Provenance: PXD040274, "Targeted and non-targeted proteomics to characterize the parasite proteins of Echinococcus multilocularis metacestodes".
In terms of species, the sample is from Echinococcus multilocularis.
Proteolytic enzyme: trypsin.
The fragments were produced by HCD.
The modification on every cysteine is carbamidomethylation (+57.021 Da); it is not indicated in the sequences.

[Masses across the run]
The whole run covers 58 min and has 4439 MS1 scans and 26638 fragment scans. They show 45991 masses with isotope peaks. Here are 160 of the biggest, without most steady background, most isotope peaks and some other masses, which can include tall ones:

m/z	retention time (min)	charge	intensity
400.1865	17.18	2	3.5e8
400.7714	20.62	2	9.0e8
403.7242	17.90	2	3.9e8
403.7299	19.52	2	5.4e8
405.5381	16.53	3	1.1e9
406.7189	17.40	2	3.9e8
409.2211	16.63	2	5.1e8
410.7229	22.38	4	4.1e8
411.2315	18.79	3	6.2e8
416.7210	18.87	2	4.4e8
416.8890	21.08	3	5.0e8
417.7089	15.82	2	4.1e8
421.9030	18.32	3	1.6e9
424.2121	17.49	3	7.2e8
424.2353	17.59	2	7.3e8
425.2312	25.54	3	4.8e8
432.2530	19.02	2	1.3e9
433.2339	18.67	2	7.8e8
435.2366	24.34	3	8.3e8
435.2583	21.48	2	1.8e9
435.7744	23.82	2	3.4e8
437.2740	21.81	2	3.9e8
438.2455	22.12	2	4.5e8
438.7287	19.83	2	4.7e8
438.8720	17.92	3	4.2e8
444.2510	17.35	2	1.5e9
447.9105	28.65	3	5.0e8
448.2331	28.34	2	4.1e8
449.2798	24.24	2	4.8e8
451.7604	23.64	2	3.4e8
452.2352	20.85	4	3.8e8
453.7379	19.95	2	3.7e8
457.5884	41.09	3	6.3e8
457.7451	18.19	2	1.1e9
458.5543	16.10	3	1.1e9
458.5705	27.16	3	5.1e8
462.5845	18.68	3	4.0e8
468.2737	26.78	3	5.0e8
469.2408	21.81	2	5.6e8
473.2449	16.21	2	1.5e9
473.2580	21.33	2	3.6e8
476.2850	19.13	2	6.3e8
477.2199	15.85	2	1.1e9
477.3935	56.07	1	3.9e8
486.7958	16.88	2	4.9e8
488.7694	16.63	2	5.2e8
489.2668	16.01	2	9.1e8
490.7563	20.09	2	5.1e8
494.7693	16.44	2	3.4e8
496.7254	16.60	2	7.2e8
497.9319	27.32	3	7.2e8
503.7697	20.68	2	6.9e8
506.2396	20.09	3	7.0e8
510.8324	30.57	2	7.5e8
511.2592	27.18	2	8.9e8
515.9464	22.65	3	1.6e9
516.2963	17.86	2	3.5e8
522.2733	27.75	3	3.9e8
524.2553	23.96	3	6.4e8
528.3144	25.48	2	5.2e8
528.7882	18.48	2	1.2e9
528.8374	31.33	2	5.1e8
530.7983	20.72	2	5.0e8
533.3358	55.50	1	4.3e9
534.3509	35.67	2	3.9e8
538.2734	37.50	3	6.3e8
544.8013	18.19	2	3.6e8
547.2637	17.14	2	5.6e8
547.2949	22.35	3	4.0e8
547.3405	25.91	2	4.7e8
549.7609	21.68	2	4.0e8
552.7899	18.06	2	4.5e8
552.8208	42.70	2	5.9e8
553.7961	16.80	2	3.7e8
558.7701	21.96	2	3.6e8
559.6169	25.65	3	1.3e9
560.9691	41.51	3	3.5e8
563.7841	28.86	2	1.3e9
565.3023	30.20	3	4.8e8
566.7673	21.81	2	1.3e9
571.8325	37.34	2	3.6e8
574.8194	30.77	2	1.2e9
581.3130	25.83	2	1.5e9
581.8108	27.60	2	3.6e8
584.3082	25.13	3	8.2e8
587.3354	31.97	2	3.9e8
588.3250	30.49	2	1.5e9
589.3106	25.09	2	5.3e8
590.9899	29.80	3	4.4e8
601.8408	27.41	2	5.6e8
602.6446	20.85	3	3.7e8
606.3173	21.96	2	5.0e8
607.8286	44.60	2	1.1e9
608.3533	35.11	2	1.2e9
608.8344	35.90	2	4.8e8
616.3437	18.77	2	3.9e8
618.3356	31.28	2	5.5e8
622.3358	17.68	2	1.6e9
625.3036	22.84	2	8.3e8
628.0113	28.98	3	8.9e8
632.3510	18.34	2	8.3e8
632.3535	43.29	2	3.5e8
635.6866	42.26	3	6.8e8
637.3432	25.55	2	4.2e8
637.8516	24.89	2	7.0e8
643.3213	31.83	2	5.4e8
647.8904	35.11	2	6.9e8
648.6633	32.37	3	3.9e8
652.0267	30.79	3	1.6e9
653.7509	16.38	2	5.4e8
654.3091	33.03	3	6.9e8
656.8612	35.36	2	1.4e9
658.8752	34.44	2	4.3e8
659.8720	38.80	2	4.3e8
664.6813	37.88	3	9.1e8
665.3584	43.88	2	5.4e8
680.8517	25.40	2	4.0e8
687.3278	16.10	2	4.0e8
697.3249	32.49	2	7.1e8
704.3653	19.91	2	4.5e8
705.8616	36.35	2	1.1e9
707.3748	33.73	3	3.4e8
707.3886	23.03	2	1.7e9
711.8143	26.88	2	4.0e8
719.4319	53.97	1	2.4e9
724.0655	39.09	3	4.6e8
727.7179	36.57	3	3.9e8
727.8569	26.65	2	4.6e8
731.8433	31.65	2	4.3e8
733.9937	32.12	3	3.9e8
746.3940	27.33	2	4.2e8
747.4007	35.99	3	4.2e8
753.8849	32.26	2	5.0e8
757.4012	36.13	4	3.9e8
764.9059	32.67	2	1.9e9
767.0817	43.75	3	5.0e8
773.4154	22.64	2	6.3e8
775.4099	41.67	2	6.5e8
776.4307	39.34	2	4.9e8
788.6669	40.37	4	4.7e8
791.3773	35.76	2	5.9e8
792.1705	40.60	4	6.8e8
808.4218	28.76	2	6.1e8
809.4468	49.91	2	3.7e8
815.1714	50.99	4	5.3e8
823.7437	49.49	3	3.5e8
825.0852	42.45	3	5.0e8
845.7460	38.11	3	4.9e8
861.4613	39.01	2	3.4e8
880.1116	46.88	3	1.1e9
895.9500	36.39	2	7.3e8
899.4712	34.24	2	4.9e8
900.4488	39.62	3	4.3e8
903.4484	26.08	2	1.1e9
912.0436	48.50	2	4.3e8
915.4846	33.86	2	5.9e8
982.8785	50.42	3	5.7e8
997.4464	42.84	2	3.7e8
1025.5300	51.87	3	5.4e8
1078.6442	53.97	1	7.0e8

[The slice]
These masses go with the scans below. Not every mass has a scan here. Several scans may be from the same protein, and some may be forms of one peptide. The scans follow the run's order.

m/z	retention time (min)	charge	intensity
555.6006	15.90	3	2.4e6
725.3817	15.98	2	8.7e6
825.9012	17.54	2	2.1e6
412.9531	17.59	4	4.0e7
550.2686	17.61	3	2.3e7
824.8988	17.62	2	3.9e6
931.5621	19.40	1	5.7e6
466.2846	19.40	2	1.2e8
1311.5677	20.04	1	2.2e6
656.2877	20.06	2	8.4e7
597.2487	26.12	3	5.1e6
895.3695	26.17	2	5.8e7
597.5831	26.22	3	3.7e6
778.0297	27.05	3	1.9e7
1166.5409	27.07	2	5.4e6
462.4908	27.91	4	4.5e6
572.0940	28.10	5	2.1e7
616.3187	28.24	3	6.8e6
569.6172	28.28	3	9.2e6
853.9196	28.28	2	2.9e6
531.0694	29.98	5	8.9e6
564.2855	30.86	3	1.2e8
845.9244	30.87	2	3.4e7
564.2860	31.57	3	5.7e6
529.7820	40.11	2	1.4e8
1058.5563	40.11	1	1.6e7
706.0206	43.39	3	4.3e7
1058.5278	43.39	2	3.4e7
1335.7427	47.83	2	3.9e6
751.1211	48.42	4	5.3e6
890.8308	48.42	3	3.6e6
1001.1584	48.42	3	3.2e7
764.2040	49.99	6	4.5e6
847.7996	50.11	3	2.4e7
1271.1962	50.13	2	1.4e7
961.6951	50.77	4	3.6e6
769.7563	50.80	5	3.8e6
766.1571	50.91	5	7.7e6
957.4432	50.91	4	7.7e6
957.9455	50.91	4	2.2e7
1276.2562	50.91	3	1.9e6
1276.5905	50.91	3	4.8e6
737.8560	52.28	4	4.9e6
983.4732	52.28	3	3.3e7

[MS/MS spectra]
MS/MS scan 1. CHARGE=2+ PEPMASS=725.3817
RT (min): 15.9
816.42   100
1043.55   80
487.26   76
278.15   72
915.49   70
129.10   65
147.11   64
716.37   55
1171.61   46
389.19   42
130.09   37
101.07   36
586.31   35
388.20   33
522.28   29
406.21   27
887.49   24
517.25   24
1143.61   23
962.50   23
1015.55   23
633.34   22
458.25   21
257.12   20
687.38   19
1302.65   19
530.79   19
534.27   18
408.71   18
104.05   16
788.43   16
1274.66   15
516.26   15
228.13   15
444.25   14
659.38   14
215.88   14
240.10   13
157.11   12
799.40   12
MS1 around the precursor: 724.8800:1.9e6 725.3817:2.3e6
Explained peaks: 147.11 (y1) | 278.15 (y2) | 406.21 (y3) | 534.27 (y4) | 633.34 (y5) | 962.50 (y8) | 487.26 (b4) | 687.38 (b6) | 816.42 (b7) | 408.71 (b7^2+) | 915.49 (b8) | 458.25 (b8^2+) | 1043.55 (b9) | 522.28 (b9^2+) | 1171.61 (b10) | 586.31 (b10^2+) | 1302.65 (b11) | 129.10 (y1-H2O) | 130.09 (y1-NH3) | 388.20 (y3-H2O) | 389.19 (y3-NH3) | 516.26 (y4-H2O) | 517.25 (y4-NH3) | 799.40 (b7-NH3) | 659.38 (a6) | 788.43 (a7) | 887.49 (a8) | 1015.55 (a9) | 1143.61 (a10) | 1274.66 (a11) | 716.37 (parent-NH3^2+) | 228.13 (int VQ) | 257.12 (int QQ) | 101.07 (immonium Q) | 104.05 (immonium M)
Possible peptides:
1) RKSDSIEVQQMK as its M+1 isotope (0.99)

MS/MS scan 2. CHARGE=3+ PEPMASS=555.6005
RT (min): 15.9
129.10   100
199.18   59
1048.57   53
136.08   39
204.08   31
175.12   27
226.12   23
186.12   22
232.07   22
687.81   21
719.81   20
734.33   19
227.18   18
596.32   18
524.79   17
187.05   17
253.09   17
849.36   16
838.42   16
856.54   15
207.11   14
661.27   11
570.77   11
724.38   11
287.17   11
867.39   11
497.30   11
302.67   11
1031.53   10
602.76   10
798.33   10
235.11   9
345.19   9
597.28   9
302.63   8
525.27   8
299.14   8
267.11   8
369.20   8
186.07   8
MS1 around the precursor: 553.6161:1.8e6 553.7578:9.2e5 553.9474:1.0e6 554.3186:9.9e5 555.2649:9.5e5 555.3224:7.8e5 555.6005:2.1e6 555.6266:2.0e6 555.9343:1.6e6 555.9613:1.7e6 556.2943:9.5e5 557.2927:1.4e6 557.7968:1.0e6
Explained peaks: 175.12 (y1) | 661.27 (y5) | 798.33 (y6) | 602.76 (y9^2+) | 719.81 (y11^2+) | 227.18 (b2) | 345.19 (y3-CH4SO) | 597.28 (y5-CH4SO) | 734.33 (y6-CH4SO) | 849.36 (y7-CH4SO) | 570.77 (y9-CH4SO^2+) | 687.81 (y11-CH4SO^2+) | 199.18 (a2) | 136.08 (immonium Y)
Possible peptides:
1) IIAYYKDHHDM[Oxidation]SR (0.90)

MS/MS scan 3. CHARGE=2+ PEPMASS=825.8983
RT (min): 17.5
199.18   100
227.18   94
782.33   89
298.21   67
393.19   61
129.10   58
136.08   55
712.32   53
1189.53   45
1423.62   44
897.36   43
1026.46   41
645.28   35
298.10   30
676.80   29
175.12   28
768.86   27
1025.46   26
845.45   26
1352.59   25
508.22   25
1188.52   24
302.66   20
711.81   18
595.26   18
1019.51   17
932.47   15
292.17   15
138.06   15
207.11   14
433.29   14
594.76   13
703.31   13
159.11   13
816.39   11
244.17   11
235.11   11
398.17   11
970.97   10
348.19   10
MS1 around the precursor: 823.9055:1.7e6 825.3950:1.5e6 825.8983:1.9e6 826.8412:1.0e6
Explained peaks: 175.12 (y1) | 393.19 (y3) | 508.22 (y4) | 645.28 (y5) | 782.33 (y6) | 897.36 (y7) | 1025.46 (y8) | 1188.52 (y9) | 594.76 (y9^2+) | 711.81 (y11^2+) | 227.18 (b2) | 298.21 (b3) | 199.18 (a2) | 816.39 (parent-NH3^2+) | 207.11 (int AY-CO) | 235.11 (int AY) | 292.17 (int YK) | 348.19 (int IAY) | 398.17 (int AYY) | 136.08 (immonium Y) | 595.26 (y9^2+ isotope) | 712.32 (y11^2+ isotope) | 1026.46 (y8 isotope) | 1189.53 (y9 isotope)
Possible peptides:
1) IIAYYKDHHDMSR as its M+2 isotope (0.99)

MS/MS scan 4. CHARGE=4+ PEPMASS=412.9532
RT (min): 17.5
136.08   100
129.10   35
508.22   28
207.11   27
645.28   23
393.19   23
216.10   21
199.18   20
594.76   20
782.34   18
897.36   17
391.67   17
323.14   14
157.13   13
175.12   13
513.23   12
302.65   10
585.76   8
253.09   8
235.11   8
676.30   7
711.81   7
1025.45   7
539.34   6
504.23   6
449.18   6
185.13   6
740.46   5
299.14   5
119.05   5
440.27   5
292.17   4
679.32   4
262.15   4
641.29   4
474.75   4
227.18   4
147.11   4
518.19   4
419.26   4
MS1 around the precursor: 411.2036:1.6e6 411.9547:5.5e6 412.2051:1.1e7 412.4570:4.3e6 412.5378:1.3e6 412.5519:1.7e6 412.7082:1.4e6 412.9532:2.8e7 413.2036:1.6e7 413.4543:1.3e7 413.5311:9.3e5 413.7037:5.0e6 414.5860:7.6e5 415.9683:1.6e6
Relative to scan 2, the neutral mass is about 16.00 Da lighter. The peaks in common include that scan's b2 and y1. Shifted by that mass, divided by the ion's charge: scan 2's y5 to 645.28, y6 to 782.34, y9^2+ to 594.76, y11^2+ to 711.81.
Explained peaks: 175.12 (y1) | 262.15 (y2) | 393.19 (y3) | 508.22 (y4) | 645.28 (y5) | 323.14 (y5^2+) | 782.34 (y6) | 391.67 (y6^2+) | 897.36 (y7) | 449.18 (y7^2+) | 1025.45 (y8) | 513.23 (y8^2+) | 594.76 (y9^2+) | 676.30 (y10^2+) | 711.81 (y11^2+) | 227.18 (b2) | 504.23 (y8-H2O^2+) | 585.76 (y9-H2O^2+) | 199.18 (a2) | 157.13 (int IA-CO) | 185.13 (int IA) | 207.11 (int AY-CO) | 235.11 (int AY) | 253.09 (int DH) | 292.17 (int YK) | 136.08 (immonium Y)
Possible peptides:
1) IIAYYKDHHDMSR (0.99)

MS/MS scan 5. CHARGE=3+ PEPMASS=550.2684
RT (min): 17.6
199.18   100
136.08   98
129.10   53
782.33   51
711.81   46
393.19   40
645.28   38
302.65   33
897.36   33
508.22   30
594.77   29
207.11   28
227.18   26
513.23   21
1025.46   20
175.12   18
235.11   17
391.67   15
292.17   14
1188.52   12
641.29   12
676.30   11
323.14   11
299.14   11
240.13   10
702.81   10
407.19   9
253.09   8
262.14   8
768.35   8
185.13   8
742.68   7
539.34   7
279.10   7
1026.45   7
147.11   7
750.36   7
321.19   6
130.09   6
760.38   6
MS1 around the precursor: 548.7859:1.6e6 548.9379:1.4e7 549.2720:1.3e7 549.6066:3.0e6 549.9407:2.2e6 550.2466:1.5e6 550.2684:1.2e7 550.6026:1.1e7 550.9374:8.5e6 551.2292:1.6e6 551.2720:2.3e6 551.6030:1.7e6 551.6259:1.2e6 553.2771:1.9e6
Same neutral mass as scan 4, at another charge and at about the same time. The peaks in common include scan 4's y6, y6^2+, y7, y8, y8^2+, y9^2+, y10^2+ and y11^2+.
Explained peaks: 175.12 (y1) | 393.19 (y3) | 508.22 (y4) | 645.28 (y5) | 323.14 (y5^2+) | 782.33 (y6) | 391.67 (y6^2+) | 897.36 (y7) | 1025.46 (y8) | 513.23 (y8^2+) | 1188.52 (y9) | 594.77 (y9^2+) | 676.30 (y10^2+) | 711.81 (y11^2+) | 768.35 (y12^2+) | 227.18 (b2) | 702.81 (y11-H2O^2+) | 199.18 (a2) | 185.13 (int IA) | 207.11 (int AY-CO) | 235.11 (int AY) | 253.09 (int DH) | 292.17 (int YK) | 407.19 (int YKD) | 136.08 (immonium Y)
Possible peptides:
1) IIAYYKDHHDMSR (0.99)

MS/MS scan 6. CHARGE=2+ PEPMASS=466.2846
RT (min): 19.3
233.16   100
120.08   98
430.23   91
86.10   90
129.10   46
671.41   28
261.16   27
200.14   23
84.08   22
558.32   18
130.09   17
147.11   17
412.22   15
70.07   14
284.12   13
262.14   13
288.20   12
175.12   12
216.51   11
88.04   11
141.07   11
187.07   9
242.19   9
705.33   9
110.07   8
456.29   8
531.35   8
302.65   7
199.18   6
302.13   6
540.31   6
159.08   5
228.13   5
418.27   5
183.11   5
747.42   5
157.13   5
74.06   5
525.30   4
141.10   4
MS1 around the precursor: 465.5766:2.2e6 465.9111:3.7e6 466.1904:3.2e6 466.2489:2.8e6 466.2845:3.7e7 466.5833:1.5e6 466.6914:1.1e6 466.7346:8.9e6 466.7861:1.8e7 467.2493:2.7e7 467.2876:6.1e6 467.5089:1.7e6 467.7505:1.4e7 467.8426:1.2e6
Explained peaks: 147.11 (y1) | 262.14 (y2) | 430.23 (y4) | 558.32 (y5) | 671.41 (y6) | 261.16 (b2) | 129.10 (y1-H2O) | 130.09 (y1-NH3) | 412.22 (y4-H2O) | 540.31 (y5-H2O) | 233.16 (a2) | 159.08 (int AD-CO) | 187.07 (int AD) | 242.19 (int IK) | 284.12 (int PAD) | 70.07 (immonium P) | 84.08 (immonium K-NH3) | 86.10 (immonium L/I) | 88.04 (immonium D) | 120.08 (immonium F)
Possible peptides:
1) FIIKPADK (0.99)

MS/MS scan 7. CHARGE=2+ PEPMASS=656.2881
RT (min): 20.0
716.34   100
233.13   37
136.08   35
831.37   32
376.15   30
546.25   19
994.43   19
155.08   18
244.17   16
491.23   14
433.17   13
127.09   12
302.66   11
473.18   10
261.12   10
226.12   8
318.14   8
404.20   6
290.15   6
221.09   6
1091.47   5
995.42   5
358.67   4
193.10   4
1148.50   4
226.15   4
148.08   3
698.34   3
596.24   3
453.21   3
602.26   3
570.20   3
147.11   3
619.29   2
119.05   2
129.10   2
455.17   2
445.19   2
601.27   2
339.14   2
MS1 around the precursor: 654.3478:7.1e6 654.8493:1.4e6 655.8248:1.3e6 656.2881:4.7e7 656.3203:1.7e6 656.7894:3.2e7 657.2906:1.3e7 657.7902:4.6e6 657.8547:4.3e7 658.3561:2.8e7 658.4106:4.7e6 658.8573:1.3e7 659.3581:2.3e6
Explained peaks: 147.11 (y1) | 244.17 (y2) | 404.20 (y3) | 491.23 (y4) | 619.29 (y5) | 716.34 (y6) | 358.67 (y6^2+) | 831.37 (y7) | 994.43 (y8) | 546.25 (y9^2+) | 1148.50 (y10) | 221.09 (b2) | 318.14 (b3) | 596.24 (b5) | 129.10 (y1-H2O) | 226.15 (y2-H2O) | 601.27 (y5-H2O) | 602.26 (y5-NH3) | 698.34 (y6-H2O) | 193.10 (a2) | 290.15 (a3) | 127.09 (int GP-CO) | 155.08 (int GP) | 226.12 (int PQ) | 233.13 (int PY-CO) | 261.12 (int PY) | 376.15 (int PYD) | 433.17 (int GPYD) | 473.18 (int PQSC) | 136.08 (immonium Y)
Possible peptides:
1) YGPYDPQSCPK (0.99)

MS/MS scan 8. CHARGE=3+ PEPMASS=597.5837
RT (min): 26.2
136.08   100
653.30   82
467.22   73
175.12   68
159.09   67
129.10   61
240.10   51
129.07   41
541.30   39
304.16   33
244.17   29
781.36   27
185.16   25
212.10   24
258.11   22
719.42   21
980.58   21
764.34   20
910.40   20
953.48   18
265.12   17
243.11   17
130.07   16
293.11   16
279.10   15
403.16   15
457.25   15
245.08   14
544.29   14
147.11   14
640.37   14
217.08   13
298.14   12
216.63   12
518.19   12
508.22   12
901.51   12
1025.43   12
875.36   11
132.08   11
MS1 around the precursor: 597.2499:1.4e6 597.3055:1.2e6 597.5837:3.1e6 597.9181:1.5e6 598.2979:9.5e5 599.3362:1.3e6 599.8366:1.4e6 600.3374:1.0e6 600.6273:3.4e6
Explained peaks: 175.12 (y1) | 304.16 (y2) | 467.22 (y3) | 653.30 (y4) | 781.36 (y5) | 910.40 (y6) | 1025.43 (y7) | 258.11 (b2) | 764.34 (y5-NH3) | 240.10 (b2-H2O) | 403.16 (b3-H2O) | 518.19 (b4-H2O) | 217.08 (int TD) | 245.08 (int DE) | 265.12 (int YE-CO) | 279.10 (int YD) | 293.11 (int YE) | 136.08 (immonium Y) | 159.09 (immonium W)
Possible peptides:
1) EQYDQTDEQWYER as its M+1 isotope (0.99)

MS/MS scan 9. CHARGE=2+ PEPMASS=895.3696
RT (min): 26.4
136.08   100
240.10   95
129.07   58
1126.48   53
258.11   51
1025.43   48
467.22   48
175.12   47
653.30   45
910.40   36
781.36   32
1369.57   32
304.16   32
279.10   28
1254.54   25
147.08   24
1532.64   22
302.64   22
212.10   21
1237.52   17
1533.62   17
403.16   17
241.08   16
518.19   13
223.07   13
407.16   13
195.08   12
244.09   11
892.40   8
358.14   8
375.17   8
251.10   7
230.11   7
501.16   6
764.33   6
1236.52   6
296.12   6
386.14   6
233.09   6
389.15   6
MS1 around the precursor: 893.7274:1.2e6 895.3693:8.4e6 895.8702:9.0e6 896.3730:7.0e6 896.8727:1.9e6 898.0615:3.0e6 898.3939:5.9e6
Explained peaks: 175.12 (y1) | 304.16 (y2) | 467.22 (y3) | 653.30 (y4) | 781.36 (y5) | 910.40 (y6) | 1025.43 (y7) | 1126.48 (y8) | 1254.54 (y9) | 1369.57 (y10) | 1532.64 (y11) | 258.11 (b2) | 764.33 (y5-NH3) | 892.40 (y6-H2O) | 1236.52 (y9-H2O) | 1237.52 (y9-NH3) | 240.10 (b2-H2O) | 241.08 (b2-NH3) | 403.16 (b3-H2O) | 518.19 (b4-H2O) | 230.11 (a2) | 244.09 (int DQ) | 251.10 (int YD-CO) | 279.10 (int YD) | 407.16 (int QYD) | 136.08 (immonium Y)
Possible peptides:
1) EQYDQTDEQWYER (0.99)

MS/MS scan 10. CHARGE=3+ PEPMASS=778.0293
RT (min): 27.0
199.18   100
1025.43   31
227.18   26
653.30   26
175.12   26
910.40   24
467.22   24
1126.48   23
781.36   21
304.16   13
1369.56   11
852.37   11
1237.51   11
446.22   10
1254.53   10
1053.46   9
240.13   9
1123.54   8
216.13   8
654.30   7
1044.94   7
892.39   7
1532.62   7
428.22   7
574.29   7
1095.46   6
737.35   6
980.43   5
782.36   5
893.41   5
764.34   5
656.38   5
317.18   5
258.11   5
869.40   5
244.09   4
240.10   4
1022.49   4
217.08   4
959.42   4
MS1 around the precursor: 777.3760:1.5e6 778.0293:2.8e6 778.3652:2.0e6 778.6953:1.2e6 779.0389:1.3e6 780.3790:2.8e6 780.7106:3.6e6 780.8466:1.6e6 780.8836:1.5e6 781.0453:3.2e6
Against scan 9, this peptide measures about 542.34 Da heavier. Recurring here: scan 9's y4, y5, y6, y7, y8, y9, y10 and y11.
Explained peaks: 175.12 (y1) | 304.16 (y2) | 467.22 (y3) | 653.30 (y4) | 781.36 (y5) | 910.40 (y6) | 1025.43 (y7) | 1126.48 (y8) | 1254.53 (y9) | 1369.56 (y10) | 1532.62 (y11) | 959.42 (y14^2+) | 1053.46 (y16^2+) | 227.18 (b2) | 764.34 (y5-NH3) | 892.39 (y6-H2O) | 1237.51 (y9-NH3) | 1044.94 (y16-NH3^2+) | 199.18 (a2) | 216.13 (int SK) | 217.08 (int TD) | 240.10 (int EQ-H2O) | 244.09 (int DQ) | 258.11 (int EQ) | 317.18 (int TSK) | 446.22 (int TSKE)
Possible peptides:
1) LITSKEQYDQTDEQWYER (0.99)

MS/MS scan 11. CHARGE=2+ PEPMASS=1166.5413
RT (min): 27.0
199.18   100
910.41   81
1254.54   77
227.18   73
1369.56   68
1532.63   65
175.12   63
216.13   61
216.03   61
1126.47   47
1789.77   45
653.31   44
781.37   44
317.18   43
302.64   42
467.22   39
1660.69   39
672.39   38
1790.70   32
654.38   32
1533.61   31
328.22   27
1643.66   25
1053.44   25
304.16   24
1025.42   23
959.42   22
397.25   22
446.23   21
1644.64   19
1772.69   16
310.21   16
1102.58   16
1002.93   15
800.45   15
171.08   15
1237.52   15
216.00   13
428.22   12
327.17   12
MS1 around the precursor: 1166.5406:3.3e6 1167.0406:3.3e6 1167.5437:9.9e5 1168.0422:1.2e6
Same neutral mass as scan 10, at another charge and at about the same time. Shared peaks include scan 10's y6, y7, y8, y9, y10, y11, y14^2+ and y16^2+.
Explained peaks: 175.12 (y1) | 304.16 (y2) | 467.22 (y3) | 653.31 (y4) | 781.37 (y5) | 910.41 (y6) | 1025.42 (y7) | 1126.47 (y8) | 1254.54 (y9) | 1369.56 (y10) | 1532.63 (y11) | 1660.69 (y12) | 959.42 (y14^2+) | 1002.93 (y15^2+) | 1053.44 (y16^2+) | 227.18 (b2) | 328.22 (b3) | 672.39 (b6) | 800.45 (b7) | 1237.52 (y9-NH3) | 1643.66 (y12-NH3) | 1772.69 (y13-NH3) | 310.21 (b3-H2O) | 397.25 (b4-H2O) | 654.38 (b6-H2O) | 199.18 (a2) | 216.13 (int SK) | 317.18 (int TSK) | 446.23 (int TSKE)
Possible peptides:
1) LITSKEQYDQTDEQWYER (0.99)

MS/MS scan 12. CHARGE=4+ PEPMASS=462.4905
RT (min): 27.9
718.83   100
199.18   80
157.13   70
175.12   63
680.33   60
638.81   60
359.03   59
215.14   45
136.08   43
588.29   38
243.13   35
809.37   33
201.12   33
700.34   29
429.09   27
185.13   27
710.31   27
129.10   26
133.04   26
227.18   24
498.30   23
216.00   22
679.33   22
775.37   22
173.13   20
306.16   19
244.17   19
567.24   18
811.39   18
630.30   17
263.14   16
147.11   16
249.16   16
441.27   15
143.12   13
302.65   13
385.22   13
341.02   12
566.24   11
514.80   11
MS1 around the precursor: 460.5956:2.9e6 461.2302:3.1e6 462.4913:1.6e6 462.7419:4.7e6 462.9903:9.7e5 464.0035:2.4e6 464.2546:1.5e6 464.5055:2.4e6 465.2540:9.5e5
Explained peaks: 175.12 (y1) | 588.29 (y9^2+) | 638.81 (y10^2+) | 718.83 (y11^2+) | 775.37 (y12^2+) | 227.18 (b2) | 630.30 (y10-NH3^2+) | 710.31 (y11-NH3^2+) | 199.18 (a2) | 133.04 (immonium C(cam)) | 136.08 (immonium Y)
Possible peptides:
1) ILALCTGNHELYMRR (0.90)

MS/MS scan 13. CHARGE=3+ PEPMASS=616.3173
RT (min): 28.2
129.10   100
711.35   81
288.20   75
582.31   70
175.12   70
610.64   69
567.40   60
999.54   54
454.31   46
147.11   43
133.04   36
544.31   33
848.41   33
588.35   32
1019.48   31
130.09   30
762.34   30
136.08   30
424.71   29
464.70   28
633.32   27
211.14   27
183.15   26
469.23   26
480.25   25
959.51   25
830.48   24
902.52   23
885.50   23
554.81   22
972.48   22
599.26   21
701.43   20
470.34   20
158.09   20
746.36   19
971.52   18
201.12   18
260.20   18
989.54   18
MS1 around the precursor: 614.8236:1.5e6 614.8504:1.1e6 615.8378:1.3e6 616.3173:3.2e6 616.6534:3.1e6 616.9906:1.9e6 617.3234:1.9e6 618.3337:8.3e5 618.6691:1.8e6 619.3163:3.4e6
Explained peaks: 175.12 (y1) | 469.23 (y3) | 582.31 (y4) | 711.35 (y5) | 848.41 (y6) | 424.71 (y6^2+) | 1019.48 (y8) | 454.31 (b4) | 567.40 (b5) | 885.50 (b8) | 999.54 (b9) | 633.32 (b11^2+) | 158.09 (y1-NH3) | 610.64 (parent-NH3^3+) | 133.04 (immonium C(cam)) | 136.08 (immonium Y)
Possible peptides:
1) RILALCTGNHELYMR (0.99)

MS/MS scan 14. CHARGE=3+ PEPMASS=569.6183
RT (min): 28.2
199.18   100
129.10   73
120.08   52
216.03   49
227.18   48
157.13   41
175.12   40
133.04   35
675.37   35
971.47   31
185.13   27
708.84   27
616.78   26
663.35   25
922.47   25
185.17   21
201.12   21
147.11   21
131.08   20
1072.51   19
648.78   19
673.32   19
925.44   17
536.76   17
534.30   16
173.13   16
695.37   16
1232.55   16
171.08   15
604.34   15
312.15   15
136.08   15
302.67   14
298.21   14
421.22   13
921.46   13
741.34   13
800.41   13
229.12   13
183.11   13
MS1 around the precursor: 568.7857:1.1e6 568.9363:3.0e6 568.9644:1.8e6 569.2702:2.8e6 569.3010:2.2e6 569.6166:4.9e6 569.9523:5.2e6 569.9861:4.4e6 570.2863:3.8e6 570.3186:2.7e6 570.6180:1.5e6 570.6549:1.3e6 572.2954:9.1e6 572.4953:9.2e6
Compared with scan 12, this peptide measures about 140.10 Da lighter. Recurring here: that scan's b2 and y1. Moved by the same mass, divided by the ion's charge: that scan's y11^2+ to 648.78 (y10^2+ here).
Explained peaks: 175.12 (y1) | 648.78 (y10^2+) | 227.18 (b2) | 298.21 (b3) | 421.22 (y3-CH4SO) | 534.30 (y4-CH4SO) | 663.35 (y5-CH4SO) | 800.41 (y6-CH4SO) | 971.47 (y8-CH4SO) | 1072.51 (y9-CH4SO) | 1232.55 (y10-CH4SO) | 199.18 (a2) | 133.04 (immonium C(cam)) | 136.08 (immonium Y)
Possible peptides:
1) ILALCTGNHELYM[Oxidation]R (0.90)

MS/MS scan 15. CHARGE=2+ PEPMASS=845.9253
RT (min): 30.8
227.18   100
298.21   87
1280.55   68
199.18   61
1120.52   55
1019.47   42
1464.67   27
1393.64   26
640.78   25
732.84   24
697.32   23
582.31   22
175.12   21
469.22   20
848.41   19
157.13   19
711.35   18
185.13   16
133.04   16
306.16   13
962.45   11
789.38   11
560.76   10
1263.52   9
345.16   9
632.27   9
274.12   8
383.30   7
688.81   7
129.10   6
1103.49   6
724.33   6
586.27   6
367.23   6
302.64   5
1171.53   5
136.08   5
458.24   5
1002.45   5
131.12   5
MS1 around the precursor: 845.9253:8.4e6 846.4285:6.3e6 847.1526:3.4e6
Relative to scan 14, the neutral mass is about 16.00 Da lighter. Shared peaks include scan 14's b2, b3 and y1. Shifted by that mass, divided by the ion's charge: that scan's y10^2+ to 640.78.
Explained peaks: 175.12 (y1) | 306.16 (y2) | 469.22 (y3) | 582.31 (y4) | 711.35 (y5) | 848.41 (y6) | 962.45 (y7) | 1019.47 (y8) | 1120.52 (y9) | 560.76 (y9^2+) | 1280.55 (y10) | 640.78 (y10^2+) | 1393.64 (y11) | 697.32 (y11^2+) | 1464.67 (y12) | 732.84 (y12^2+) | 789.38 (y13^2+) | 227.18 (b2) | 298.21 (b3) | 1002.45 (y8-NH3) | 1103.49 (y9-NH3) | 1263.52 (y10-NH3) | 632.27 (y10-NH3^2+) | 688.81 (y11-NH3^2+) | 724.33 (y12-NH3^2+) | 199.18 (a2) | 157.13 (int LA-CO) | 185.13 (int LA) | 274.12 (int LC) | 345.16 (int ALC) | 458.24 (int LALC) | 133.04 (immonium C(cam)) | 136.08 (immonium Y)
Possible peptides:
1) ILALCTGNHELYMR (0.99)

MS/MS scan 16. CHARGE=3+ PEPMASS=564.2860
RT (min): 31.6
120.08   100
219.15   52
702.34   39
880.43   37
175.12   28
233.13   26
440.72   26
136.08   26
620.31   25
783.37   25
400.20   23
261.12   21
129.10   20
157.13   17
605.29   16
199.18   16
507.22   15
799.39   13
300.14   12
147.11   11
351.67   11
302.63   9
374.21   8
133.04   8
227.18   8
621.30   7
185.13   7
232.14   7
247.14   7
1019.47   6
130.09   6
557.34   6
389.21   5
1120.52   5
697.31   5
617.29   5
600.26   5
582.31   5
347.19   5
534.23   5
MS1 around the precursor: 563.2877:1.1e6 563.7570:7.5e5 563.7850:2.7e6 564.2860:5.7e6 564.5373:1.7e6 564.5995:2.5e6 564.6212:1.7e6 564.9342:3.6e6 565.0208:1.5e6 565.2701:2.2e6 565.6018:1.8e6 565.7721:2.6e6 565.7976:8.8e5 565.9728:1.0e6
The same neutral mass as scan 15, in a different charge state. The peaks in common include that scan's b2, y1, y4, y8, y9 and y11^2+.
Explained peaks: 175.12 (y1) | 582.31 (y4) | 1019.47 (y8) | 1120.52 (y9) | 697.31 (y11^2+) | 227.18 (b2) | 199.18 (a2) | 133.04 (immonium C(cam)) | 136.08 (immonium Y)
Possible peptides:
1) ILALCTGNHELYMR (0.90)
Probable second peptide in the scan: FVPYLCAEK/2 at m/z 563.78, with 147.11 (y1) | 247.14 (b2) | 347.19 (y3) | 507.22 (y4) | 620.31 (y5) | 783.37 (y6) | 880.43 (y7)

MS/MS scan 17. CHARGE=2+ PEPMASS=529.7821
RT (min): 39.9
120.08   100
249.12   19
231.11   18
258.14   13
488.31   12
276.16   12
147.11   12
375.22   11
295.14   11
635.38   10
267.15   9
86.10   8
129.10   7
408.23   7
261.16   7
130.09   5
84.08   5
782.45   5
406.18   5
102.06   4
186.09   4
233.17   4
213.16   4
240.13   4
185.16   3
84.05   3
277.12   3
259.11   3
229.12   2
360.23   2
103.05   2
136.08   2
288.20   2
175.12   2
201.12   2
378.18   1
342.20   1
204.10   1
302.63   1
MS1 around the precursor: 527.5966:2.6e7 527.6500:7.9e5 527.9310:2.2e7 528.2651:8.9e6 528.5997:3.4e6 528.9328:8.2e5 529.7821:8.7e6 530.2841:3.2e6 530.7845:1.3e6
Explained peaks: 147.11 (y1) | 276.16 (y2) | 375.22 (y3) | 488.31 (y4) | 635.38 (y5) | 782.45 (y6) | 277.12 (b2) | 129.10 (y1-H2O) | 130.09 (y1-NH3) | 258.14 (y2-H2O) | 259.11 (b2-H2O) | 406.18 (b3-H2O) | 102.06 (a1) | 249.12 (a2) | 185.16 (int LV-CO) | 201.12 (int VE-CO) | 213.16 (int LV) | 229.12 (int VE) | 233.17 (int FL-CO) | 261.16 (int FL) | 267.15 (int FF-CO) | 295.14 (int FF) | 342.20 (int LVE) | 360.23 (int FLV) | 408.23 (int FFL) | 84.05 (immonium E-H2O) | 84.08 (immonium K-NH3) | 86.10 (immonium L/I) | 120.08 (immonium F)
Possible peptides:
1) EFFFLVEK (0.99)

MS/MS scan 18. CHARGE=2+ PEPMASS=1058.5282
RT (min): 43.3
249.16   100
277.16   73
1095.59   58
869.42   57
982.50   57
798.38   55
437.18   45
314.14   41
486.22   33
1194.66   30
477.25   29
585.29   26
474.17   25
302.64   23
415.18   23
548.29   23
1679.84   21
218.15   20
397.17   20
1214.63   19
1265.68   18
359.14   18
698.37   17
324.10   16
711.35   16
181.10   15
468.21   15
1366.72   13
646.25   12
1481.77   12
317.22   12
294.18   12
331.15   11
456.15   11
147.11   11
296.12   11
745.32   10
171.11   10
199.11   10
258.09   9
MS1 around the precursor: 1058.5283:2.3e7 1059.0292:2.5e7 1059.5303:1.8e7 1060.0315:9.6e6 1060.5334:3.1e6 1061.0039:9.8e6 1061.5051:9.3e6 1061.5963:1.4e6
Explained peaks: 147.11 (y1) | 218.15 (y2) | 317.22 (y3) | 477.25 (y4) | 548.29 (y5) | 711.35 (y6) | 798.38 (y7) | 869.42 (y8) | 982.50 (y9) | 1095.59 (y10) | 1194.66 (y11) | 1265.68 (y12) | 1481.77 (y14) | 277.16 (b2) | 437.18 (b3) | 249.16 (a2) | 171.11 (int AV) | 181.10 (int PT-H2O) | 199.11 (int PT) | 258.09 (int CP) | 296.12 (int PTD-H2O) | 314.14 (int PTD) | 324.10 (int YC) | 331.15 (int ACV) | 359.14 (int CPT) | 415.18 (int PTDT) | 474.17 (int CPTD) | 486.22 (int PTDTA) | 585.29 (int PTDTAV)
Possible peptides:
1) IYCPTDTAVLLASYACVAK (0.99)

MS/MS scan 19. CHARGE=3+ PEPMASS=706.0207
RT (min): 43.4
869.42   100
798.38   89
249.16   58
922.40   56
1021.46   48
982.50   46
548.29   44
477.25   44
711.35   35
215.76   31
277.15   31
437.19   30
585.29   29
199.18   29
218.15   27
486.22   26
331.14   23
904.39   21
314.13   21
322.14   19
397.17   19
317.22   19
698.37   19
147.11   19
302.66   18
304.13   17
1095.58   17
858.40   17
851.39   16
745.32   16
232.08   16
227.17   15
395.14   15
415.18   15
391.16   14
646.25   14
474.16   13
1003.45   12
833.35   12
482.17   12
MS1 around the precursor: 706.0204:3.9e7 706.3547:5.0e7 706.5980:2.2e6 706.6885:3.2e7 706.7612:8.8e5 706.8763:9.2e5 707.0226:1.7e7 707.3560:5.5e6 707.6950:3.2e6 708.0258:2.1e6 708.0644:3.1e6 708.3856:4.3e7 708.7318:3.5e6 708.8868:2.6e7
Same neutral mass as scan 18, at another charge and at about the same time. Recurring here: scan 18's y3, y4, y5, y6, y7, y8, y9 and y10.
Explained peaks: 147.11 (y1) | 218.15 (y2) | 317.22 (y3) | 477.25 (y4) | 548.29 (y5) | 711.35 (y6) | 798.38 (y7) | 869.42 (y8) | 982.50 (y9) | 1095.58 (y10) | 277.15 (b2) | 437.19 (b3) | 922.40 (b8) | 1021.46 (b9) | 833.35 (b7-H2O) | 904.39 (b8-H2O) | 1003.45 (b9-H2O) | 249.16 (a2) | 199.18 (int LL-CO) | 227.17 (int LL) | 232.08 (int AC) | 304.13 (int ASY-H2O) | 314.13 (int PTD) | 322.14 (int ASY) | 331.14 (int ACV) | 395.14 (int YAC) | 415.18 (int PTDT) | 474.16 (int CPTD) | 482.17 (int SYAC) | 486.22 (int PTDTA) | 585.29 (int PTDTAV)
Possible peptides:
1) IYCPTDTAVLLASYACVAK (0.99)

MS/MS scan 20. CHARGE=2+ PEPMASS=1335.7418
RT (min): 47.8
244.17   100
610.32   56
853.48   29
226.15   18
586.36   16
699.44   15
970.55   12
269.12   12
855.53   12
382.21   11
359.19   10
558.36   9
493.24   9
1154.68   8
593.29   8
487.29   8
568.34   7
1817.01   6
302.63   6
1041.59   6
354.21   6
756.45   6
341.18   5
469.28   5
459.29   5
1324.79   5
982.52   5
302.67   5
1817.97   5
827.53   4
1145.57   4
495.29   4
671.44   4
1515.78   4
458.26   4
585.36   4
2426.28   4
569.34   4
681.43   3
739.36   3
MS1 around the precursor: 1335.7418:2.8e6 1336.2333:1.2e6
Explained peaks: 244.17 (y2) | 359.19 (y3) | 585.36 (y5) | 853.48 (y8) | 982.52 (y9) | 1145.57 (y10) | 1515.78 (y14) | 487.29 (b5) | 586.36 (b6) | 699.44 (b7) | 756.45 (b8) | 855.53 (b9) | 970.55 (b10) | 1041.59 (b11) | 1154.68 (b12) | 1324.79 (b14) | 1817.01 (b18) | 2426.28 (b24) | 226.15 (y2-H2O) | 341.18 (y3-H2O) | 469.28 (b5-H2O) | 568.34 (b6-H2O) | 569.34 (b6-NH3) | 681.43 (b7-H2O) | 459.29 (a5) | 558.36 (a6) | 671.44 (a7) | 827.53 (a9) | 269.12 (int PGN) | 382.21 (int PGNL) | 495.29 (int PGNLL) | 610.32 (int PGNLLD)
Possible peptides:
1) KGTSLVLGVDALGLSIYEPGNLLDPK as its M+1 isotope (0.99)

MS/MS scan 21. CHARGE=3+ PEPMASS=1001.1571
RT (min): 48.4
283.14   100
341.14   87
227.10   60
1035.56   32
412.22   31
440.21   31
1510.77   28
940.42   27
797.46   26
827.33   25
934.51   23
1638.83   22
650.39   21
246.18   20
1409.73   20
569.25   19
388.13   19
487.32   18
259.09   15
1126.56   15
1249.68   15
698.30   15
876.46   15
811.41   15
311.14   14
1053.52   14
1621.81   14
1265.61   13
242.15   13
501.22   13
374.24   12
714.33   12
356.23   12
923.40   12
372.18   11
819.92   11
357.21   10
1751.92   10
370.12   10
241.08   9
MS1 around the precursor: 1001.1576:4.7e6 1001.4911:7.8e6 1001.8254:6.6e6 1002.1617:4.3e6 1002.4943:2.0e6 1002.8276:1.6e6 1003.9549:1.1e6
Explained peaks: 246.18 (y2) | 374.24 (y3) | 487.32 (y4) | 650.39 (y5) | 797.46 (y6) | 934.51 (y7) | 1035.56 (y8) | 1249.68 (y10) | 1409.73 (y11) | 1510.77 (y12) | 1638.83 (y13) | 819.92 (y13^2+) | 1751.92 (y14) | 876.46 (y14^2+) | 1126.56 (y18^2+) | 311.14 (b2) | 356.23 (y3-H2O) | 357.21 (y3-NH3) | 1621.81 (y13-NH3) | 811.41 (y13-NH3^2+) | 283.14 (a2) | 227.10 (int PE) | 241.08 (int EE-H2O) | 242.15 (int IQ) | 259.09 (int EE) | 341.14 (int PEN) | 370.12 (int EEE-H2O) | 372.18 (int EEL) | 388.13 (int EEE) | 440.21 (int PENV) | 501.22 (int EEEL) | 569.25 (int PENVE) | 698.30 (int PENVEE)
Possible peptides:
1) FYPENVEEELIQTCTITHFYLQVK (0.99)

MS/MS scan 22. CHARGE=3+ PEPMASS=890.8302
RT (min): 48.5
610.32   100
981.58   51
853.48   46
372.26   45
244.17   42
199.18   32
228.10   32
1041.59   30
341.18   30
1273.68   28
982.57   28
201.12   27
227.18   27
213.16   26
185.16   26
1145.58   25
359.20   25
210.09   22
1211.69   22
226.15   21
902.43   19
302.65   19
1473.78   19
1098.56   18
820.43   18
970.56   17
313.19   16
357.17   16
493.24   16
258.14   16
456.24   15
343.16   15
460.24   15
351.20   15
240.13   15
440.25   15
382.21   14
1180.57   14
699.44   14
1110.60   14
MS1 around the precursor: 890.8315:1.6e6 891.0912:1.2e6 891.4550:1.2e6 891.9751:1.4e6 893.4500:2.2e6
Explained peaks: 244.17 (y2) | 359.20 (y3) | 853.48 (y8) | 1145.58 (y10) | 699.44 (b7) | 970.56 (b10) | 1041.59 (b11) | 1211.69 (b13) | 226.15 (y2-H2O) | 341.18 (y3-H2O) | 357.17 (b4-NH3) | 240.13 (int GLS-H2O) | 258.14 (int GLS) | 343.16 (int GVDA) | 382.21 (int PGNL) | 456.24 (int NLLD) | 610.32 (int PGNLLD)
Possible peptides:
1) KGTSLVLGVDALGLSIYEPGNLLDPK as its M+1 isotope (0.90)

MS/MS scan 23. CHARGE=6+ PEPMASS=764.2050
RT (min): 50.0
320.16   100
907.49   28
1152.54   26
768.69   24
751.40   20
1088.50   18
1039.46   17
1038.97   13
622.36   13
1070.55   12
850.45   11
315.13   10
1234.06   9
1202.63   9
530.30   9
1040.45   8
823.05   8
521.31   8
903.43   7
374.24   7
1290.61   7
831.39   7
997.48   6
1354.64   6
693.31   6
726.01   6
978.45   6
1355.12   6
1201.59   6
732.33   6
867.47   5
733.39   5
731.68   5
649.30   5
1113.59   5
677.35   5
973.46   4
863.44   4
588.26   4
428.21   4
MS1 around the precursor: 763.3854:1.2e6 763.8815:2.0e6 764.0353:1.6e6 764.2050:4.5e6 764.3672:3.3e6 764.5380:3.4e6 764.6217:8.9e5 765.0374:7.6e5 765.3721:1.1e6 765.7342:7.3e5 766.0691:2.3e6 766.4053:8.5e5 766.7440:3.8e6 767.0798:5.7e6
Explained peaks: 374.24 (y3) | 521.31 (y4) | 622.36 (y5) | 751.40 (y6) | 907.49 (y8) | 1070.55 (y9) | 1201.59 (y10) | 867.47 (b7) | 973.46 (b16^2+) | 649.30 (b16^3+) | 1038.97 (b17^2+) | 1088.50 (b18^2+) | 726.01 (b18^3+) | 1152.54 (b19^2+) | 768.69 (b19^3+) | 1234.06 (b20^2+) | 823.05 (b20^3+) | 1290.61 (b21^2+) | 1354.64 (b22^2+) | 903.43 (b22^3+) | 733.39 (y6-H2O) | 315.13 (int AQD) | 320.16 (int YGV) | 428.21 (int IAQD)
Possible peptides:
1) IIAYYKDHHDMSREDAMVQYLQIAQDLEMYGVETFNIK as its M+2 isotope (0.90)

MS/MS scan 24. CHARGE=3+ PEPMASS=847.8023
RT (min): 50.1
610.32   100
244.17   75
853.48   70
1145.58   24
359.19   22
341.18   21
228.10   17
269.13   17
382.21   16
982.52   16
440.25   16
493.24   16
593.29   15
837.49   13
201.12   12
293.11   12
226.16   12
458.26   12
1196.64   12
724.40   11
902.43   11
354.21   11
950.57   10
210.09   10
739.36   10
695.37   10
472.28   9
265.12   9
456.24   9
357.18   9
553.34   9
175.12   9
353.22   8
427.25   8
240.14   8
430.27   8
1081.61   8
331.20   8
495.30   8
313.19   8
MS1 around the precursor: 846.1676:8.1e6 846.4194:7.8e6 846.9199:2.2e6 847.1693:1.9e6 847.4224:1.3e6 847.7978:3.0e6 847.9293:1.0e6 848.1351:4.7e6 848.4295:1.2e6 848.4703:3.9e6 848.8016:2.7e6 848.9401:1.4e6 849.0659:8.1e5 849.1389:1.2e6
Explained peaks: 244.17 (y2) | 472.28 (y4) | 853.48 (y8) | 427.25 (y8^2+) | 982.52 (y9) | 1145.58 (y10) | 359.19 (b4) | 458.26 (b5) | 226.16 (y2-H2O) | 228.10 (b3-H2O) | 341.18 (b4-H2O) | 440.25 (b5-H2O) | 553.34 (b6-H2O) | 331.20 (a4) | 430.27 (a5) | 201.12 (int SL) | 265.12 (int YE-CO) | 269.13 (int PGN) | 293.11 (int YE) | 357.18 (int DALG) | 382.21 (int PGNL) | 456.24 (int NLLD) | 610.32 (int PGNLLD)
Possible peptides:
1) GTSLVLGVDALGLSIYEPGNLLDPK (0.90)

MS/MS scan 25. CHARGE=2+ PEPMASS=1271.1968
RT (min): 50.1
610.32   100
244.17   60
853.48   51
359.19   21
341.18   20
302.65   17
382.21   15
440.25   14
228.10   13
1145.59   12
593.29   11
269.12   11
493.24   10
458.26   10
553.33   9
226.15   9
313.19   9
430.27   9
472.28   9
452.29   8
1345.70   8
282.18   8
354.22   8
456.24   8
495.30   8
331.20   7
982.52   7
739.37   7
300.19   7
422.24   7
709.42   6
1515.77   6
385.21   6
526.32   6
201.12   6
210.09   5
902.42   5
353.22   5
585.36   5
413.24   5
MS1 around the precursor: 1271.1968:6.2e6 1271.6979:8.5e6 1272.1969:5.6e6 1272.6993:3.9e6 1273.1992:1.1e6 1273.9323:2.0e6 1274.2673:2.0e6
Same neutral mass as scan 24, at another charge and at about the same time. Shared peaks include that scan's b4, b5, y2, y4, y8, y9 and y10.
Explained peaks: 244.17 (y2) | 472.28 (y4) | 585.36 (y5) | 853.48 (y8) | 982.52 (y9) | 1145.59 (y10) | 1345.70 (y12) | 359.19 (b4) | 458.26 (b5) | 226.15 (y2-H2O) | 228.10 (b3-H2O) | 341.18 (b4-H2O) | 440.25 (b5-H2O) | 553.33 (b6-H2O) | 709.42 (b8-H2O) | 331.20 (a4) | 430.27 (a5) | 201.12 (int SL) | 269.12 (int PGN) | 282.18 (int SLV-H2O) | 300.19 (int SLV) | 382.21 (int PGNL) | 385.21 (int LGVD) | 610.32 (int PGNLLD)
Possible peptides:
1) GTSLVLGVDALGLSIYEPGNLLDPK (0.90)

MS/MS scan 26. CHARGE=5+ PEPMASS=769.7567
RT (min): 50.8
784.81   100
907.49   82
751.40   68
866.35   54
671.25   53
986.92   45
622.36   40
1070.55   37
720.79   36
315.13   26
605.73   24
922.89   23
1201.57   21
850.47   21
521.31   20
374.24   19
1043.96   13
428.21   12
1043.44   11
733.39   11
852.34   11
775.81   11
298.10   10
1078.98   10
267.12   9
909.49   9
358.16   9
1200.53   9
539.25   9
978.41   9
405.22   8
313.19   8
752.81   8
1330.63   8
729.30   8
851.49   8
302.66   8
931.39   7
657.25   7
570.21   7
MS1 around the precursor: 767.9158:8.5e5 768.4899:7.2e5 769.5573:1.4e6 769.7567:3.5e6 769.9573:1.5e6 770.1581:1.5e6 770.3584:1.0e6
Explained peaks: 374.24 (y3) | 521.31 (y4) | 622.36 (y5) | 751.40 (y6) | 850.47 (y7) | 907.49 (y8) | 1070.55 (y9) | 1330.63 (y11) | 570.21 (b9^2+) | 605.73 (b10^2+) | 671.25 (b11^2+) | 720.79 (b12^2+) | 784.81 (b13^2+) | 866.35 (b14^2+) | 922.89 (b15^2+) | 986.92 (b16^2+) | 1078.98 (b18^2+) | 1200.53 (b20^2+) | 733.39 (y6-H2O) | 775.81 (b13-H2O^2+) | 978.41 (b16-NH3^2+) | 313.19 (int QIA) | 315.13 (int AQD) | 358.16 (int DLE) | 428.21 (int IAQD)
Possible peptides:
1) DHHDM[Oxidation]SREDAMVQYLQIAQDLEMYGVETFNIK as its M+2 isotope (0.98)

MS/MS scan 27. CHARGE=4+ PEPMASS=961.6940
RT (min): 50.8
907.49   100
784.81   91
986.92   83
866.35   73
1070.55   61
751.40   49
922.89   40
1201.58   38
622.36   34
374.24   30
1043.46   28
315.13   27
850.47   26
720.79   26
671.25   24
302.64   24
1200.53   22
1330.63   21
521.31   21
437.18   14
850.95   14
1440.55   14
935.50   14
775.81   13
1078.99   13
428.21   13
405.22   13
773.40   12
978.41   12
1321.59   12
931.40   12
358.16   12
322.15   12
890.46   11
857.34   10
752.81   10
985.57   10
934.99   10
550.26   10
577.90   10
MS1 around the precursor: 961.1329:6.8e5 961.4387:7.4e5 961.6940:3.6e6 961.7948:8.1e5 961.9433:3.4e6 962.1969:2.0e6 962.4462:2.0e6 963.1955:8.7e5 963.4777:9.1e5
Explained peaks: 374.24 (y3) | 521.31 (y4) | 622.36 (y5) | 751.40 (y6) | 850.47 (y7) | 907.49 (y8) | 1070.55 (y9) | 1201.58 (y10) | 1330.63 (y11) | 671.25 (b11^2+) | 1440.55 (b12) | 720.79 (b12^2+) | 784.81 (b13^2+) | 866.35 (b14^2+) | 577.90 (b14^3+) | 922.89 (b15^2+) | 986.92 (b16^2+) | 1043.46 (b17^2+) | 1078.99 (b18^2+) | 1200.53 (b20^2+) | 1321.59 (b22^2+) | 890.46 (y8-NH3) | 775.81 (b13-H2O^2+) | 857.34 (b14-H2O^2+) | 978.41 (b16-NH3^2+) | 315.13 (int AQD) | 358.16 (int DLE) | 428.21 (int IAQD)
Possible peptides:
1) DHHDM[Oxidation]SREDAMVQYLQIAQDLEMYGVETFNIK as its M+1 isotope (0.65)
2) DHHDMSREDAM[Oxidation]VQYLQIAQDLEMYGVETFNIK as its M+1 isotope (0.35)
Localization is not certain.

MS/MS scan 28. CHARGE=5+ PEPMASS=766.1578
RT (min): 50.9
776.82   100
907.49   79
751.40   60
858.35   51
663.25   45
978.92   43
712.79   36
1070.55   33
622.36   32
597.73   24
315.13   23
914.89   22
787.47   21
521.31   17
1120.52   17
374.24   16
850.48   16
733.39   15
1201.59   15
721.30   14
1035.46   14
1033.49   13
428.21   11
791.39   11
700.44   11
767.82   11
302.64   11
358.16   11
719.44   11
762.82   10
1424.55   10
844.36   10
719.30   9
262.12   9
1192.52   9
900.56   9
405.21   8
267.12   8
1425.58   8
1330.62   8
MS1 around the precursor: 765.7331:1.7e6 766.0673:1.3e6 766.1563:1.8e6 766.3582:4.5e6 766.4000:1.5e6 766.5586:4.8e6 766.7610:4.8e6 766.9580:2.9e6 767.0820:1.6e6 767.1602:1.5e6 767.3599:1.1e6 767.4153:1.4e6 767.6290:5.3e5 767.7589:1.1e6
Explained peaks: 374.24 (y3) | 521.31 (y4) | 622.36 (y5) | 751.40 (y6) | 907.49 (y8) | 1070.55 (y9) | 1201.59 (y10) | 597.73 (b10^2+) | 663.25 (b11^2+) | 712.79 (b12^2+) | 776.82 (b13^2+) | 858.35 (b14^2+) | 914.89 (b15^2+) | 978.92 (b16^2+) | 1035.46 (b17^2+) | 1192.52 (b20^2+) | 733.39 (y6-H2O) | 767.82 (b13-H2O^2+) | 262.12 (int FN) | 315.13 (int AQD) | 358.16 (int DLE) | 405.21 (int QYL) | 428.21 (int IAQD)
Possible peptides:
1) DHHDMSREDAMVQYLQIAQDLEMYGVETFNIK (0.99)

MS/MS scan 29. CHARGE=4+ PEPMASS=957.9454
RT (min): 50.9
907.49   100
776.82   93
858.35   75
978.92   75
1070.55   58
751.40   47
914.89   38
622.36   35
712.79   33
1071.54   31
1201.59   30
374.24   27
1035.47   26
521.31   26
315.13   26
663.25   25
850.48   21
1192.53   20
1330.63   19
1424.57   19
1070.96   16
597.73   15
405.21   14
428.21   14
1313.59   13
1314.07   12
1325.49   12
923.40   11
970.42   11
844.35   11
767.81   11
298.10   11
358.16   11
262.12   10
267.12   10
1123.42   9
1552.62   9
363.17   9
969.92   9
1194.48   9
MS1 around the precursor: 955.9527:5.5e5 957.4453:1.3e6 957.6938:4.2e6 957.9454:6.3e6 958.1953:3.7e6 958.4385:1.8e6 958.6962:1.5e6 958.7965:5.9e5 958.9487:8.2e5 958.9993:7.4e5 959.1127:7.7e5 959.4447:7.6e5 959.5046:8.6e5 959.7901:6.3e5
Explained peaks: 374.24 (y3) | 521.31 (y4) | 622.36 (y5) | 751.40 (y6) | 907.49 (y8) | 1070.55 (y9) | 1201.59 (y10) | 1330.63 (y11) | 1123.42 (b9) | 597.73 (b10^2+) | 1325.49 (b11) | 663.25 (b11^2+) | 1424.57 (b12) | 712.79 (b12^2+) | 1552.62 (b13) | 776.82 (b13^2+) | 858.35 (b14^2+) | 914.89 (b15^2+) | 978.92 (b16^2+) | 1035.47 (b17^2+) | 1192.53 (b20^2+) | 1313.59 (b22^2+) | 767.81 (b13-H2O^2+) | 969.92 (b16-H2O^2+) | 262.12 (int FN) | 315.13 (int AQD) | 358.16 (int DLE) | 363.17 (int TFN) | 405.21 (int QYL) | 428.21 (int IAQD) | 970.42 (b16-H2O^2+ isotope)
Possible peptides:
1) DHHDMSREDAMVQYLQIAQDLEMYGVETFNIK as its M+2 isotope (0.99)

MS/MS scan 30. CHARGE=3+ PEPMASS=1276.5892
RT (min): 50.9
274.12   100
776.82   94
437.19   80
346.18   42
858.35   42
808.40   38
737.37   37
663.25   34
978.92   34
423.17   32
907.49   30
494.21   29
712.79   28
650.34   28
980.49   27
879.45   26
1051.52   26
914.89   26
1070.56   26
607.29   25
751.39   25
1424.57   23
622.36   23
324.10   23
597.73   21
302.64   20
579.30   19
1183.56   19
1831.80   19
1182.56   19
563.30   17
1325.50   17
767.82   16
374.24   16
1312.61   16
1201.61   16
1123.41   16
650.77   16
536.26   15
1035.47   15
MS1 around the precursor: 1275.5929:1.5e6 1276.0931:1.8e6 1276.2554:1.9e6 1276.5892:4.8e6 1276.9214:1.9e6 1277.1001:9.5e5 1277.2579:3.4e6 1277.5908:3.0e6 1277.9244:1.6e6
Explained peaks: 374.24 (y3) | 622.36 (y5) | 751.39 (y6) | 907.49 (y8) | 1070.56 (y9) | 1201.61 (y10) | 1123.41 (b9) | 597.73 (b10^2+) | 1325.50 (b11) | 663.25 (b11^2+) | 1424.57 (b12) | 712.79 (b12^2+) | 776.82 (b13^2+) | 858.35 (b14^2+) | 914.89 (b15^2+) | 978.92 (b16^2+) | 1035.47 (b17^2+) | 1183.56 (y10-H2O) | 1312.61 (y11-H2O) | 767.82 (b13-H2O^2+) | 1831.80 (b31-H2O^2+)
Possible peptides:
1) DHHDMSREDAMVQYLQIAQDLEMYGVETFNIK as its M+1 isotope (0.90)

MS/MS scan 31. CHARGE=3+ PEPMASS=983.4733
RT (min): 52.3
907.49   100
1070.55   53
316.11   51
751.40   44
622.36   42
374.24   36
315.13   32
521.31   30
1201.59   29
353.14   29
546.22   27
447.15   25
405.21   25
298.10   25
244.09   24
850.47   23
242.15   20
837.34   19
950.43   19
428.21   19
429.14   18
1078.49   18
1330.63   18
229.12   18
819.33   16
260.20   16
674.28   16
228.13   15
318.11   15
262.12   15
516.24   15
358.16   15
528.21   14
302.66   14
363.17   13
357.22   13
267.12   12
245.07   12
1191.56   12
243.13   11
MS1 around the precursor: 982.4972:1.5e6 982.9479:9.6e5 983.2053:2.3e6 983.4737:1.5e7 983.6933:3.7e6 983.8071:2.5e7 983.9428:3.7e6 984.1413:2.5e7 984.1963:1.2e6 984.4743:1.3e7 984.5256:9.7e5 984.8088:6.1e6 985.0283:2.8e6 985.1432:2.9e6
Against scan 28, this peptide measures about 878.35 Da lighter. Recurring here: scan 28's y3, y4, y5, y6, y8, y9 and y10.
Explained peaks: 260.20 (y2) | 374.24 (y3) | 521.31 (y4) | 622.36 (y5) | 751.40 (y6) | 850.47 (y7) | 907.49 (y8) | 1070.55 (y9) | 1201.59 (y10) | 1330.63 (y11) | 245.07 (b2) | 316.11 (b3) | 447.15 (b4) | 546.22 (b5) | 674.28 (b6) | 837.34 (b7) | 950.43 (b8) | 1078.49 (b9) | 1191.56 (b10) | 298.10 (b3-H2O) | 429.14 (b4-H2O) | 528.21 (b5-H2O) | 819.33 (b7-H2O) | 228.13 (int VQ) | 229.12 (int DL) | 242.15 (int LQ) | 243.13 (int LE) | 244.09 (int QD) | 262.12 (int FN) | 315.13 (int AQD) | 318.11 (int DAM) | 358.16 (int DLE) | 363.17 (int TFN) | 405.21 (int QYL) | 428.21 (int IAQD)
Possible peptides:
1) EDAMVQYLQIAQDLEMYGVETFNIK (0.99)

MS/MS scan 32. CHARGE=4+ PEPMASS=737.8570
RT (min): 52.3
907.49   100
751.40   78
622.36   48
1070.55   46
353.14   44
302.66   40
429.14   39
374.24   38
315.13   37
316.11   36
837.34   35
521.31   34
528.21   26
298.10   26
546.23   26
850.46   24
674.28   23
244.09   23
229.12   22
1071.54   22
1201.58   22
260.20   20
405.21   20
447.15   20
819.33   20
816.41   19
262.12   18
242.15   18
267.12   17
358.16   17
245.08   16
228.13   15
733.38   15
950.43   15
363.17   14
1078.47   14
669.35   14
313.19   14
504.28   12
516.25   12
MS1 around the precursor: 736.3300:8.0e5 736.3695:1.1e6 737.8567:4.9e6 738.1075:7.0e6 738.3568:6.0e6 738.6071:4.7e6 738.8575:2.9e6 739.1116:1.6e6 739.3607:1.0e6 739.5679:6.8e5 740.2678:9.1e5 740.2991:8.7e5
The same neutral mass as scan 31, in a different charge state and at about the same time. The peaks in common include that scan's y3, y4, y5, y6, y7, y8, y9 and y10.
Explained peaks: 260.20 (y2) | 374.24 (y3) | 521.31 (y4) | 622.36 (y5) | 751.40 (y6) | 850.46 (y7) | 907.49 (y8) | 1070.55 (y9) | 1201.58 (y10) | 245.08 (b2) | 316.11 (b3) | 447.15 (b4) | 546.23 (b5) | 674.28 (b6) | 837.34 (b7) | 950.43 (b8) | 504.28 (y4-NH3) | 733.38 (y6-H2O) | 298.10 (b3-H2O) | 429.14 (b4-H2O) | 528.21 (b5-H2O) | 819.33 (b7-H2O) | 228.13 (int VQ) | 229.12 (int DL) | 242.15 (int LQ) | 244.09 (int QD) | 262.12 (int FN) | 313.19 (int QIA) | 315.13 (int AQD) | 358.16 (int DLE) | 363.17 (int TFN) | 405.21 (int QYL)
Possible peptides:
1) EDAMVQYLQIAQDLEMYGVETFNIK (0.99)

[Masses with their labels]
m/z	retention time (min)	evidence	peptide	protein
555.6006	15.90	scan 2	IIAYYKDHHDM[Oxidation]SR	elp
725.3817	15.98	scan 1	RKSDSIEVQQMK as its M+1 isotope	elp
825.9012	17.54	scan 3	IIAYYKDHHDMSR as its M+2 isotope	elp
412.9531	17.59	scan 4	IIAYYKDHHDMSR	elp
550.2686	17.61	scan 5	IIAYYKDHHDMSR	elp
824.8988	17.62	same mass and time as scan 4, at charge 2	IIAYYKDHHDMSR	elp
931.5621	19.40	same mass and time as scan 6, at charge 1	FIIKPADK	elp
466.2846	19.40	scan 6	FIIKPADK	elp
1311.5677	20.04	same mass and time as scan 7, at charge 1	YGPYDPQSCPK	elp
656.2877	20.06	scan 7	YGPYDPQSCPK	elp
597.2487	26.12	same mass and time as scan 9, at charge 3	EQYDQTDEQWYER	elp
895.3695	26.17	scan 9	EQYDQTDEQWYER	elp
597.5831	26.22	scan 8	EQYDQTDEQWYER as its M+1 isotope	elp
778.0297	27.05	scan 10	LITSKEQYDQTDEQWYER	elp
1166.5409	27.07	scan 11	LITSKEQYDQTDEQWYER	elp
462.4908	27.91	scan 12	ILALCTGNHELYMRR	elp
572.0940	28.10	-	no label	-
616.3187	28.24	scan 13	RILALCTGNHELYMR	elp
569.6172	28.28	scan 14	ILALCTGNHELYM[Oxidation]R	elp
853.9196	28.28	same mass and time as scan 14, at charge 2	ILALCTGNHELYM[Oxidation]R	elp
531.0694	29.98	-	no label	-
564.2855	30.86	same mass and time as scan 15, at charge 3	ILALCTGNHELYMR	elp
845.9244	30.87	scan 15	ILALCTGNHELYMR	elp
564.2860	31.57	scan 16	ILALCTGNHELYMR	elp
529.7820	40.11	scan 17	EFFFLVEK	elp
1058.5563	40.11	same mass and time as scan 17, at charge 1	EFFFLVEK	elp
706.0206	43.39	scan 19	IYCPTDTAVLLASYACVAK	elp
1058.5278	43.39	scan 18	IYCPTDTAVLLASYACVAK	elp
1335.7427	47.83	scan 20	KGTSLVLGVDALGLSIYEPGNLLDPK as its M+1 isotope	elp
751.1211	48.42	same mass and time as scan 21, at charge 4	FYPENVEEELIQTCTITHFYLQVK	elp
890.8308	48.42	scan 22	KGTSLVLGVDALGLSIYEPGNLLDPK as its M+1 isotope	elp
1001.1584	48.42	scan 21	FYPENVEEELIQTCTITHFYLQVK	elp
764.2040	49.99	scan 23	IIAYYKDHHDMSREDAMVQYLQIAQDLEMYGVETFNIK as its M+2 isotope	elp
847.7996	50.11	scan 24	GTSLVLGVDALGLSIYEPGNLLDPK	elp
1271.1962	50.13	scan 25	GTSLVLGVDALGLSIYEPGNLLDPK	elp
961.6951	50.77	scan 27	DHHDM[Oxidation]SREDAMVQYLQIAQDLEMYGVETFNIK as its M+1 isotope (site uncertain)	elp
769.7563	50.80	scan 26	DHHDM[Oxidation]SREDAMVQYLQIAQDLEMYGVETFNIK as its M+2 isotope	elp
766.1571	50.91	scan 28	DHHDMSREDAMVQYLQIAQDLEMYGVETFNIK	elp
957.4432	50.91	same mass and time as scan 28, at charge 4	DHHDMSREDAMVQYLQIAQDLEMYGVETFNIK	elp
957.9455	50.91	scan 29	DHHDMSREDAMVQYLQIAQDLEMYGVETFNIK as its M+2 isotope	elp
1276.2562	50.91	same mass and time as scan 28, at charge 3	DHHDMSREDAMVQYLQIAQDLEMYGVETFNIK	elp
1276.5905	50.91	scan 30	DHHDMSREDAMVQYLQIAQDLEMYGVETFNIK as its M+1 isotope	elp
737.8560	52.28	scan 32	EDAMVQYLQIAQDLEMYGVETFNIK	elp
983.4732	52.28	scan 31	EDAMVQYLQIAQDLEMYGVETFNIK	elp

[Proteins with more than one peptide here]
- Scans 1, 2, 3, 4, 5, 6, 7, 8, 9, 10, 11, 12, 13, 14, 15, 16, 17, 18, 19, 20, 21, 22, 23, 24, 25, 26, 27, 28, 29, 30, 31 and 32: 17 peptides of Antigen II/3 (elp, Q05768). These scans cover residues 89-112, 120-149, 156-211, 214-239, 257-264, 268-275 and 281-308 of its 559 residues.